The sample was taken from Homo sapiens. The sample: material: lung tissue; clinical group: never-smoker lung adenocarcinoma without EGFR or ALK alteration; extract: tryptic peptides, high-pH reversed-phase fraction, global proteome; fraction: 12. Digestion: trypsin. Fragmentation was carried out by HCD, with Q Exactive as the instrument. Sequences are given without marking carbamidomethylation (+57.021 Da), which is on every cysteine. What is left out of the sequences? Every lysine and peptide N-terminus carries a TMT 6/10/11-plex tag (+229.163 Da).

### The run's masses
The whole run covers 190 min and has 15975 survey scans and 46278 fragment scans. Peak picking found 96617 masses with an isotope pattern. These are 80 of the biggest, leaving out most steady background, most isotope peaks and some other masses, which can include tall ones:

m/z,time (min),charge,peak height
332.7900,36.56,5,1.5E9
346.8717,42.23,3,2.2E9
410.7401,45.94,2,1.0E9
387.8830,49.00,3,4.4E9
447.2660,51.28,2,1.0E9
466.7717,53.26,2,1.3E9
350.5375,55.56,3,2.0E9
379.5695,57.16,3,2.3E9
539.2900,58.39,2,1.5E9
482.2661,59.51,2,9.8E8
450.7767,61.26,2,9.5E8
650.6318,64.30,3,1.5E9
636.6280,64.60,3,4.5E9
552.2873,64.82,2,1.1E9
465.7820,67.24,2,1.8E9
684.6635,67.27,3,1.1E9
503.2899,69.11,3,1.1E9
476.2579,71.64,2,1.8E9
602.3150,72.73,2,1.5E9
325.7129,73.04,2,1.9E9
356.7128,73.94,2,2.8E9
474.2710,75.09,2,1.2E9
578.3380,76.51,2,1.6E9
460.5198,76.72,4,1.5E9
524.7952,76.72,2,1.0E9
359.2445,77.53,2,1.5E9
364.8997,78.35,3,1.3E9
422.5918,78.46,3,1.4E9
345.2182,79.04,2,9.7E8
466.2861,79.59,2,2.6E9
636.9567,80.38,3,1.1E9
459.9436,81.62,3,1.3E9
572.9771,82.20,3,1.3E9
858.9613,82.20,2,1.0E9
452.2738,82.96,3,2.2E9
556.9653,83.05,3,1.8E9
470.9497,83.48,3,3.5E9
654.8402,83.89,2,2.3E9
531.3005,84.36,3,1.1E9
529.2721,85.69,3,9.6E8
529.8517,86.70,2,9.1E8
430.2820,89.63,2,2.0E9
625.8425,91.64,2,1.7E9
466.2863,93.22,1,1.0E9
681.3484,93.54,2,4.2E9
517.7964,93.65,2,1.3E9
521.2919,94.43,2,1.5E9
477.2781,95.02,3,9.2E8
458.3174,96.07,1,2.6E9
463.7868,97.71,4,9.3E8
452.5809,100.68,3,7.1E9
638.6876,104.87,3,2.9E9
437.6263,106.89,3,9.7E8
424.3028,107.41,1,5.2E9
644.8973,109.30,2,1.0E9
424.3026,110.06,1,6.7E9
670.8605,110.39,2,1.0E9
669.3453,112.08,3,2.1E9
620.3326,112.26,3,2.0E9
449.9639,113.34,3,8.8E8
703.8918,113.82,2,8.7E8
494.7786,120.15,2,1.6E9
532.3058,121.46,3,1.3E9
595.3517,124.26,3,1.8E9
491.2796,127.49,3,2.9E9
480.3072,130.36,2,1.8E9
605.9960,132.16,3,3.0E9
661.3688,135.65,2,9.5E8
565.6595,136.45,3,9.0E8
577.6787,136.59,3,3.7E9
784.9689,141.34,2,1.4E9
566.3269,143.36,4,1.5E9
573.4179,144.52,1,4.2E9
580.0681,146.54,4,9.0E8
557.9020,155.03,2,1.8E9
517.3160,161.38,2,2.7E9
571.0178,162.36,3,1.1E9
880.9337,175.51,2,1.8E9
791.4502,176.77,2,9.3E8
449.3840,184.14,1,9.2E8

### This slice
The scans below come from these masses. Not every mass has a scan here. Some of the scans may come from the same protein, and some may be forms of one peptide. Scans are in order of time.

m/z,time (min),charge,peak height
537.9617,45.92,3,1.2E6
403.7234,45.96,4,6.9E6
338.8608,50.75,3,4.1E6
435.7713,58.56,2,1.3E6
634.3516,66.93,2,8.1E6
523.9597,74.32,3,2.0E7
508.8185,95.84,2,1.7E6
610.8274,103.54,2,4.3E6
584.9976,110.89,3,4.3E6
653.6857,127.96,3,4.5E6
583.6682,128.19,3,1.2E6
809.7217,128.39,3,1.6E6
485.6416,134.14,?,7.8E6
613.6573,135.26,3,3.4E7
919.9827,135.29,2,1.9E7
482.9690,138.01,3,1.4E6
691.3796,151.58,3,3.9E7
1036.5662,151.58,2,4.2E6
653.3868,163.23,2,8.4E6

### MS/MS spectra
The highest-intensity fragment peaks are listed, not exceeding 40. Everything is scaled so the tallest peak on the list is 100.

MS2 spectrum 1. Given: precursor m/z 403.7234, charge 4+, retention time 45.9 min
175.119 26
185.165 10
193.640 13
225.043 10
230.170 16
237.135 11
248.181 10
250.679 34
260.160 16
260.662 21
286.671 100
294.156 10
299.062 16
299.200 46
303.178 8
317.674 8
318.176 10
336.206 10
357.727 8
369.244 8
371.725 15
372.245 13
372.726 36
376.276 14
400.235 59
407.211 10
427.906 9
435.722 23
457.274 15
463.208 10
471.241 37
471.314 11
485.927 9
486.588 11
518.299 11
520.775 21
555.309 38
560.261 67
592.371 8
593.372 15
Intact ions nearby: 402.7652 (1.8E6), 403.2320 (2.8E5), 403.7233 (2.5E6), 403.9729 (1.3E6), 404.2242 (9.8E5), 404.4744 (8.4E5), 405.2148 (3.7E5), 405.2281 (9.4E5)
Ions assigned:
175.119: y1 +R
303.178: y2 +Q
463.208: y3 +C
560.261: y4 +P
407.211: y6(2+) +PR
435.722: y7(2+) +G
471.241: y8(2+) +A
520.775: y9(2+) +V
193.640: b1(2+) +R
286.671: b3(2+) +AD
336.206: b4(2+) +V
371.725: b5(2+) +A
400.235: b6(2+) +G
555.309: b3-NH3
518.299: b8-NH3(2+)
230.170: intact tag
Likeliest peptide: RADVAGPRPCQR
Posterior probability: 0.99
Also possible: none

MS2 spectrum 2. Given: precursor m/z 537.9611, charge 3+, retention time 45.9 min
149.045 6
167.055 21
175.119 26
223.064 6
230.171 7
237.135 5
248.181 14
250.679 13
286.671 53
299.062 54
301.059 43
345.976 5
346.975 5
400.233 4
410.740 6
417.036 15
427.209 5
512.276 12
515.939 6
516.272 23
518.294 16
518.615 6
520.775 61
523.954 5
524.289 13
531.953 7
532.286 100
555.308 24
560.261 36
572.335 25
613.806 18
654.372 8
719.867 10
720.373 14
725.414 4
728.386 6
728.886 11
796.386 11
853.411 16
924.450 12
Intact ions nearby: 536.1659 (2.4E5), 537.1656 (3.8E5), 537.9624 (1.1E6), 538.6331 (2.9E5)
Same neutral mass as scan 1, at another charge and at about the same time. Shared peaks include scan 1's b3(2+), b6(2+), y1, y4 and y9(2+).
Ions assigned:
175.119: y1 +R
560.261: y4 +PCQ
520.775: y9(2+)
613.806: y11(2+) +AD
572.335: b3 +RAD
286.671: b3(2+)
400.233: b6(2+) +VAG
796.386: y6-NH3
853.411: y7-NH3
427.209: y7-NH3(2+)
924.450: y8-NH3
555.308: b3-NH3
654.372: b4-NH3
725.414: b5-NH3
518.294: b8-NH3(2+)
531.953: precursor-H2O(3+)
532.286: precursor-NH3(3+)
230.171: intact tag
Likeliest peptide: RADVAGPRPCQR
Posterior probability: 0.90
Also possible: none

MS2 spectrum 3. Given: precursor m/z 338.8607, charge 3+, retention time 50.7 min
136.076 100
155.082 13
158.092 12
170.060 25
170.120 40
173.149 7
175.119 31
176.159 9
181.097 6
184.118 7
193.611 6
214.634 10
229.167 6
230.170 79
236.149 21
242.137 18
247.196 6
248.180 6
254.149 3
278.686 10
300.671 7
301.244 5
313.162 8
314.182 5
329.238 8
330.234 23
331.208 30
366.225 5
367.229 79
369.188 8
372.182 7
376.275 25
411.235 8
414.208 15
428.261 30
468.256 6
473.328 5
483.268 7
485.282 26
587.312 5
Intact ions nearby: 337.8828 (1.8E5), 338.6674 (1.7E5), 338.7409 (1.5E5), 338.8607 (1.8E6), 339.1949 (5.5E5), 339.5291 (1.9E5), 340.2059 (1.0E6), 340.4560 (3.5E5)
Ions assigned:
175.119: y1 +R
331.208: y3 +GV
428.261: y4 +P
214.634: y4(2+)
485.282: y5 +G
367.229: b1 +H
184.118: b1(2+)
587.312: b3 +YG
158.092: y1-NH3
314.182: y3-NH3
411.235: y4-NH3
468.256: y5-NH3
155.082: internal-GP
254.149: internal-PGV
136.076: imm. Y
230.170: intact tag
Likeliest peptide: HYGPGVR
Posterior probability: 0.99
Also possible: none

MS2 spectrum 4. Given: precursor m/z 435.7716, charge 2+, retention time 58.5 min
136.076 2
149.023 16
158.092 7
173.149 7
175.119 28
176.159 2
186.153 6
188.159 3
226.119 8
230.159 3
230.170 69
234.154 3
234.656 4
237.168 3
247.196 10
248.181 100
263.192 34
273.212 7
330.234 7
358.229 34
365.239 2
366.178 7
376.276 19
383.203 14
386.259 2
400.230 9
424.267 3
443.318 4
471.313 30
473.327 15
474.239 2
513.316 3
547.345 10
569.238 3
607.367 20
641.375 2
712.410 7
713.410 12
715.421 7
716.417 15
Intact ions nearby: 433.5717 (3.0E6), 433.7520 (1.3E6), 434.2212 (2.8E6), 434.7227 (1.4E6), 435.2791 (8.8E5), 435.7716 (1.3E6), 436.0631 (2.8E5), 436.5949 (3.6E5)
Ions assigned: no assignments
Likeliest peptide: no confident match

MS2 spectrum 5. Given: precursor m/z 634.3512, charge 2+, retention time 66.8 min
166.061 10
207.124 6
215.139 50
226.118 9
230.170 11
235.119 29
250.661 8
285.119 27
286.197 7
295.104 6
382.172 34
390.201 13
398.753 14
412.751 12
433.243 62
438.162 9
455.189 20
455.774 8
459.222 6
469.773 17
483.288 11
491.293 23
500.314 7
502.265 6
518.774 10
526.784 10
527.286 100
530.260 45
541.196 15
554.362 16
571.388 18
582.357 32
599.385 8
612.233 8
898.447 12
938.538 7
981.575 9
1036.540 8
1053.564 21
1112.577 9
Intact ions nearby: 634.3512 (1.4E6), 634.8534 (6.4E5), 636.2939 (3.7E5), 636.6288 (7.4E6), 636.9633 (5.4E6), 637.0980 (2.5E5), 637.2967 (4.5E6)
Ions assigned:
215.139: y2 +PV
500.314: b2 +RN
599.385: b3 +V
412.751: b5(2+) +PQ
938.538: b6 +N
469.773: b6(2+)
1053.564: b7 +D
527.286: b7(2+)
483.288: b2-NH3
582.357: b3-NH3
1036.540: b7-NH3
518.774: b7-NH3(2+)
571.388: a3
226.118: internal-PQ
455.189: internal-PQND
230.170: intact tag
Likeliest peptide: RNVPQNDPV
Posterior probability: 0.98
Also possible: none

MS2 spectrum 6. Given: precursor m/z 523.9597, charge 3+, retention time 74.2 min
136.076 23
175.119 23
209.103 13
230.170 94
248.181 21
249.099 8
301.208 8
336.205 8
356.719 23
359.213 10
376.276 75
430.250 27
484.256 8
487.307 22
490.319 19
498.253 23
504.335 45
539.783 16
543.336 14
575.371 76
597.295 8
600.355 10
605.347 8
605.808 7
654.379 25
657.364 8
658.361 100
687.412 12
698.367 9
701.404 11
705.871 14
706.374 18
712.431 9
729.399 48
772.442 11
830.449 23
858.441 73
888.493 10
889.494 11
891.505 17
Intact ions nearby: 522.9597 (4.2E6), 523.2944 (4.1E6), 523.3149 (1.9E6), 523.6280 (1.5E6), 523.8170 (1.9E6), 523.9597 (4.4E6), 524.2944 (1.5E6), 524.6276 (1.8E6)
Ions assigned:
376.276: y1 +K
504.335: y2 +Q
575.371: y3 +A
712.431: y4 +H
356.719: y4(2+)
301.208: b1 +A
430.250: b2 +E
543.336: b3 +L
658.361: b4 +D
729.399: b5 +A
858.441: b6 +E
498.253: b7(2+) +H
487.307: y2-NH3
701.404: a5
830.449: a6
209.103: internal-HA
230.170: intact tag
Likeliest peptide: AELDAEHAQK
Posterior probability: 0.99
Also possible: none

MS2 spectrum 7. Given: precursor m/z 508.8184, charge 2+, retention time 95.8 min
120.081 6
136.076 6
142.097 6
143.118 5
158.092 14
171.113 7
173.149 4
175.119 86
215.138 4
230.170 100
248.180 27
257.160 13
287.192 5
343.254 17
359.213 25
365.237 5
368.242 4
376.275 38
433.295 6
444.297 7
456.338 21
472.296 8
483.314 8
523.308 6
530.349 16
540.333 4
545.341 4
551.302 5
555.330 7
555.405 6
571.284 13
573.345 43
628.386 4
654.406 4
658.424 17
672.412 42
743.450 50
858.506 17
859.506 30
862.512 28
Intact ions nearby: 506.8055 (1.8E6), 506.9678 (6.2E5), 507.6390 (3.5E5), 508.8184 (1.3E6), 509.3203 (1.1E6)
Ions assigned:
175.119: y1 +R
444.297: y4 +VAV
545.341: y5 +T
658.424: y6 +L
359.213: b1 +E
472.296: b2 +L
573.345: b3 +T
672.412: b4 +V
743.450: b5 +A
158.092: y1-NH3
257.160: y2-NH3
555.330: b3-H2O
654.406: b4-H2O
143.118: internal-VA-CO
171.113: internal-VA
215.138: internal-LT
230.170: intact tag
Likeliest peptide: ELTVAVR
Posterior probability: 0.99
Also possible: none

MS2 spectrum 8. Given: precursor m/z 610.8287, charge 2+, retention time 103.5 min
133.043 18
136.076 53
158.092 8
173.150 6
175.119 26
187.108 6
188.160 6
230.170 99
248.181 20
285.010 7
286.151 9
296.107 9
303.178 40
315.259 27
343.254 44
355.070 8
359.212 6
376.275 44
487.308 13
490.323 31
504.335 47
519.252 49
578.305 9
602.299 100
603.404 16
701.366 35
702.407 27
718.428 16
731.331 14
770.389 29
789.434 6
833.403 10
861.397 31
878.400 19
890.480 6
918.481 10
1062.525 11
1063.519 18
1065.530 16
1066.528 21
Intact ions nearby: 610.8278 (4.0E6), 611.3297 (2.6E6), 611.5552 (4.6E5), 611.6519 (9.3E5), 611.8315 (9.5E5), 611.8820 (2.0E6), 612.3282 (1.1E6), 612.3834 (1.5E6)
Ions assigned:
175.119: y1 +R
303.178: y2 +Q
519.252: y4 +SE
731.331: y6 +PD
878.400: y7 +F
343.254: b1 +I
490.323: b2 +F
702.407: b4 +PD
789.434: b5 +S
918.481: b6 +E
158.092: y1-NH3
286.151: y2-NH3
315.259: a1
890.480: a6
230.170: intact tag
Likeliest peptide: IFPDSEQR
Posterior probability: 0.99
Also possible: none

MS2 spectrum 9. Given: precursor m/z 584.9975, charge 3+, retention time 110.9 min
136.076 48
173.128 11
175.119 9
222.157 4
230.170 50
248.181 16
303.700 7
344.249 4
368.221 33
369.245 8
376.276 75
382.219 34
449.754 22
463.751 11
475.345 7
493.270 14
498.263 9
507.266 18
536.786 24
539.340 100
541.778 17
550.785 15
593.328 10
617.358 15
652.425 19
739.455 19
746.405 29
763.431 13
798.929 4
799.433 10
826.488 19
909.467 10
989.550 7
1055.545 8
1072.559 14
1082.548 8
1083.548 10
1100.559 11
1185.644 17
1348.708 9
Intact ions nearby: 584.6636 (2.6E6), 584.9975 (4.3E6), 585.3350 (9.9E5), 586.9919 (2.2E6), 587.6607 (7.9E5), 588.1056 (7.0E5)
Ions assigned:
376.276: y1 +K
539.340: y2 +Y
652.425: y3 +L
739.455: y4 +S
826.488: y5 +S
989.550: y6 +Y
763.431: b4
382.219: b4(2+)
463.751: b5(2+) +Y
507.266: b6(2+) +S
1100.559: b7 +S
550.785: b7(2+)
1348.708: y9-H2O
617.358: b3-NH3
746.405: b4-NH3
909.467: b5-NH3
498.263: b6-H2O(2+)
1082.548: b7-H2O
541.778: b7-H2O(2+)
1072.559: a7
136.076: imm. Y
230.170: intact tag
1083.548: b7-H2O 13C
Likeliest peptide: RFTEYSSLYK at M+1
Posterior probability: 0.99
Also possible: none

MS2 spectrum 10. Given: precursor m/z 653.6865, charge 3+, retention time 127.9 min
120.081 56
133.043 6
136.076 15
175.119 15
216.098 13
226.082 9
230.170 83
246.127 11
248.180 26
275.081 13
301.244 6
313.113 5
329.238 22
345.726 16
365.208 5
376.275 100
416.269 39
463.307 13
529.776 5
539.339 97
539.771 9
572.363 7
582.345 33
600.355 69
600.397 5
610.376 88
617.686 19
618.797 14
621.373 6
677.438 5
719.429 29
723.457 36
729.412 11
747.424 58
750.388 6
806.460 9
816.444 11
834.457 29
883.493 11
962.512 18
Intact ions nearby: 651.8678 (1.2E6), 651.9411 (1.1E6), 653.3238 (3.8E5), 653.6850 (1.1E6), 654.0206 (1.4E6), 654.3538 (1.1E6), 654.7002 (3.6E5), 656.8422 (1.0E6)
Ions assigned:
376.275: y1 +K
539.339: y2 +Y
610.376: y3 +A
723.457: y4 +L
883.493: y5 +C
329.238: b1 +V
416.269: b2 +S
600.355: b4 +PS
747.424: b5 +F
834.457: b6 +S
962.512: b7 +Q
582.345: b4-H2O
729.412: b5-H2O
816.444: b6-H2O
301.244: a1
572.363: a4
719.429: a5
806.460: a6
216.098: internal-SQ
275.081: internal-NC
120.081: imm. F
133.043: imm. C(cam)
136.076: imm. Y
230.170: intact tag
Likeliest peptide: VSPSFSQNCLAYK
Posterior probability: 0.99
Also possible: none

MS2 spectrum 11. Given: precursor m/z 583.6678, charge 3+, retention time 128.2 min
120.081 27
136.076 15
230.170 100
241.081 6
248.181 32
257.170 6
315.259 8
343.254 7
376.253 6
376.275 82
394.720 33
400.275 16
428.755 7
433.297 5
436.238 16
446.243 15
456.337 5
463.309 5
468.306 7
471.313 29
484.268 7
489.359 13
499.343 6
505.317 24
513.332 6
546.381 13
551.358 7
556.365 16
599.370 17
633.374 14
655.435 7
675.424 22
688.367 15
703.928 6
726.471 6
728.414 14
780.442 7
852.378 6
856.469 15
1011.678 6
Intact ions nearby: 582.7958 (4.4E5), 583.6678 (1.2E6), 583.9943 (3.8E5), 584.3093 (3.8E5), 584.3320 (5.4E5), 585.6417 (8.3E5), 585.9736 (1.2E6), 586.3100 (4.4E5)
Ions assigned:
376.275: y1 +K
505.317: y2 +E
633.374: y3 +Q
780.442: y4 +F
400.275: b2 +GI
471.313: b3 +A
599.370: b4 +Q
728.414: b5 +E
856.469: b6 +Q
120.081: imm. F
230.170: intact tag
Likeliest peptide: GIAQEQLFQEK
Posterior probability: 0.99
Also possible: none

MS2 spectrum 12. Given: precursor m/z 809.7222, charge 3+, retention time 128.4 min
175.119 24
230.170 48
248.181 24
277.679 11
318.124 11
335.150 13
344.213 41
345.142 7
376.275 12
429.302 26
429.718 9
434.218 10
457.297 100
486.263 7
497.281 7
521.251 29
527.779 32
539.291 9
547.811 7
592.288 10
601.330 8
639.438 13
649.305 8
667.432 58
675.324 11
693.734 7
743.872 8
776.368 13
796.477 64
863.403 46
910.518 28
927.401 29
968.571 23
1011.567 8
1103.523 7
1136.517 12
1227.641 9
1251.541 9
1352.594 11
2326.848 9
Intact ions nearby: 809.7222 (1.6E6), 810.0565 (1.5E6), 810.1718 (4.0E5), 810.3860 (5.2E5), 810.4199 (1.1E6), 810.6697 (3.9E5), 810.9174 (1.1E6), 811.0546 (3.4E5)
Ions assigned:
175.119: y1 +R
335.150: y2 +C
434.218: y3 +V
521.251: y4 +S
592.288: y5 +A
927.401: y8 +STM[Oxidation]
344.213: b1 +N
457.297: b2 +L
667.432: b4 +PI
796.477: b5 +E
910.518: b6 +N
1011.567: b7 +T
1227.641: b9 +TD
318.124: y2-NH3
675.324: y6-CH4SO
776.368: y7-CH4SO
863.403: y8-CH4SO
1136.517: y10-CH4SO
1251.541: y11-CH4SO
1352.594: y12-CH4SO
429.302: a2
639.438: a4
345.142: internal-ENT
230.170: intact tag
Likeliest peptide: NLPIENTTDCLSTM[Oxidation]ASVCR
Posterior probability: 0.99
Also possible: none

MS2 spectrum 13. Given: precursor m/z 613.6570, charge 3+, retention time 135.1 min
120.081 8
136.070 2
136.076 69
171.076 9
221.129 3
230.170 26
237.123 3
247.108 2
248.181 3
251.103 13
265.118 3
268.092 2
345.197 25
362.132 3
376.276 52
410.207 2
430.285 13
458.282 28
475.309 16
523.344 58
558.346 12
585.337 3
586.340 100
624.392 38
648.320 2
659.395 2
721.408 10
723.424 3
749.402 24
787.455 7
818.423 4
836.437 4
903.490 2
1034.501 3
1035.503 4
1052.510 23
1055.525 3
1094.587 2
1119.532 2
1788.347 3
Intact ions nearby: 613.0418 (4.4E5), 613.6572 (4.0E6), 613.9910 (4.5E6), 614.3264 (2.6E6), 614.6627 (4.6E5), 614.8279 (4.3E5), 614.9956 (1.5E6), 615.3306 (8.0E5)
Ions assigned:
376.276: y1 +K
523.344: y2 +F
624.392: y3 +T
787.455: y4 +Y
345.197: b1 +D
458.282: b2 +L
586.340: b3 +Q
749.402: b4 +Y
836.437: b5 +S
1052.510: b7 +TD
818.423: b5-H2O
1034.501: b7-H2O
430.285: a2
558.346: a3
721.408: a4
237.123: internal-YT-CO
247.108: internal-YT-H2O
251.103: internal-YS
265.118: internal-YT
120.081: imm. F
136.076: imm. Y
230.170: intact tag
1035.503: b7-H2O 13C
Likeliest peptide: DLQYSTDYTFK
Posterior probability: 0.99
Also possible: none

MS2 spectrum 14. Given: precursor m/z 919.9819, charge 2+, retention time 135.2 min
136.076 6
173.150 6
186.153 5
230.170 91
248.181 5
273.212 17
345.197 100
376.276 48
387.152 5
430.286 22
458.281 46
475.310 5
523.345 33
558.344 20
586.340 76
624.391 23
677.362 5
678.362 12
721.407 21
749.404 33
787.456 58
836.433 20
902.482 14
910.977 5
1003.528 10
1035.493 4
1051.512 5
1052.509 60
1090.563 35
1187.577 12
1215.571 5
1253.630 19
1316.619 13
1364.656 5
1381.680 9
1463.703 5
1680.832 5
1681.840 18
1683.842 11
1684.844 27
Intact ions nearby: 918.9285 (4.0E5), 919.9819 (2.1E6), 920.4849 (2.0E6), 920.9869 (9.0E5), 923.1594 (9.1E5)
The same neutral mass as scan 13, at another charge and at about the same time. The peaks in common include scan 13's b3, b4, b5, b7, y1, y2, y3 and y4.
Ions assigned:
376.276: y1 +K
523.345: y2 +F
624.391: y3 +T
787.456: y4 +Y
902.482: y5 +D
1003.528: y6 +T
1090.563: y7 +S
1253.630: y8 +Y
1381.680: y9 +Q
345.197: b1 +D
458.281: b2 +L
586.340: b3 +Q
749.404: b4 +Y
836.433: b5 +S
1052.509: b7 +TD
1215.571: b8 +Y
1316.619: b9 +T
1364.656: y9-NH3
430.286: a2
558.344: a3
721.407: a4
1187.577: a8
910.977: precursor-H2O(2+)
136.076: imm. Y
230.170: intact tag
Likeliest peptide: DLQYSTDYTFK
Posterior probability: 0.99
Also possible: none

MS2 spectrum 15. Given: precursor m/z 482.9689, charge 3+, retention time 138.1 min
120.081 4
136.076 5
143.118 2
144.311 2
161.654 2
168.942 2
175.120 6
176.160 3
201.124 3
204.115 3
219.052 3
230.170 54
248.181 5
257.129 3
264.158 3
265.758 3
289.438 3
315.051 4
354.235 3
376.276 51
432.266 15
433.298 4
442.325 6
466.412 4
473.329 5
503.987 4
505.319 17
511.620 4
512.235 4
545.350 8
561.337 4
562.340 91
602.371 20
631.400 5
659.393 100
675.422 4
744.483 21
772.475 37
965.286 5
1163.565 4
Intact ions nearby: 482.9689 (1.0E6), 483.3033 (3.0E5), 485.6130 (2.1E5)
Ions assigned:
376.276: y1 +K
505.319: y2 +E
562.340: y3 +G
675.422: y4 +L
432.266: b2 +TT
545.350: b3 +I
602.371: b4 +G
659.393: b5 +G
772.475: b6 +L
631.400: a5
744.483: a6
230.170: intact tag
Likeliest peptide: TTIGGLLGEK
Posterior probability: 0.99
Also possible: none

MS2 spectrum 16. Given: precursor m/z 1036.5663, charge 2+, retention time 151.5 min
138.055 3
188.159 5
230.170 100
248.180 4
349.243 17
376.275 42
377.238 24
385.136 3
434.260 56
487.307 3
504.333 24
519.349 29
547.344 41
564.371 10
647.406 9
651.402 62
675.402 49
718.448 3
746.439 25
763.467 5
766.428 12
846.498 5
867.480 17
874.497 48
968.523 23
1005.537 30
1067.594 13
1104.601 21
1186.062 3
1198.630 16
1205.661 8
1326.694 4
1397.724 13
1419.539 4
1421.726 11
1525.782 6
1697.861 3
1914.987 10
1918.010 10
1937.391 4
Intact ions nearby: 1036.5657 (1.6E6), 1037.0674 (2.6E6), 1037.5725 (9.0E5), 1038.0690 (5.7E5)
Ions assigned:
376.275: y1 +K
504.333: y2 +Q
651.402: y3 +F
766.428: y4 +D
867.480: y5 +T
968.523: y6 +T
1067.594: y7 +V
1198.630: y8 +M
1326.694: y9 +Q
1397.724: y10 +A
1525.782: y11 +Q
377.238: b1 +F
434.260: b2 +G
547.344: b3 +I
675.402: b4 +Q
746.439: b5 +A
874.497: b6 +Q
1005.537: b7 +M
1104.601: b8 +V
1205.661: b9 +T
1421.726: b11 +TD
487.307: y2-NH3
349.243: a1
519.349: a3
647.406: a4
718.448: a5
846.498: a6
230.170: intact tag
Likeliest peptide: FGIQAQMVTTDFQK
Posterior probability: 0.99
Also possible: none

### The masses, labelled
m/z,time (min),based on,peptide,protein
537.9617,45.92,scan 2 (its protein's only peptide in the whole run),RADVAGPRPCQR,SMTN (rests on one peptide)
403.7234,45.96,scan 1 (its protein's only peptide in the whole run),RADVAGPRPCQR,SMTN (rests on one peptide)
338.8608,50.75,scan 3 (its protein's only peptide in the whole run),HYGPGVR,NCCRP1 (rests on one peptide)
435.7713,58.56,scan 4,unassigned,-
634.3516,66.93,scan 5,RNVPQNDPV,MNDA
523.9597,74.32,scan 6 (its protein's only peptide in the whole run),AELDAEHAQK,DTNBP1 (rests on one peptide)
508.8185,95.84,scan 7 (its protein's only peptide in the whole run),ELTVAVR,RUNDC1 (rests on one peptide)
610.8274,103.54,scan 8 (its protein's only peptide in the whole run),IFPDSEQR,N4BP1 (rests on one peptide)
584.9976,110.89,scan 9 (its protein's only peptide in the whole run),RFTEYSSLYK at M+1,ZNF143 (or a close relative) (rests on one peptide)
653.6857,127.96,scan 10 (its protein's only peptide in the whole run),VSPSFSQNCLAYK,ENPP2 (rests on one peptide)
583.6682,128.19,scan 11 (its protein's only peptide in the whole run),GIAQEQLFQEK,USP54 (rests on one peptide)
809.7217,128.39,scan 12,NLPIENTTDCLSTM[Oxidation]ASVCR,CYRIB
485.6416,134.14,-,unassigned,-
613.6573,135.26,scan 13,DLQYSTDYTFK,PTPRC
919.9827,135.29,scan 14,DLQYSTDYTFK,PTPRC
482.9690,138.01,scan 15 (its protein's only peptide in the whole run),TTIGGLLGEK,HEATR5A (rests on one peptide)
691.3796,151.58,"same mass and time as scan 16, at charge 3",FGIQAQMVTTDFQK,PSMB3
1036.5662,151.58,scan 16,FGIQAQMVTTDFQK,PSMB3
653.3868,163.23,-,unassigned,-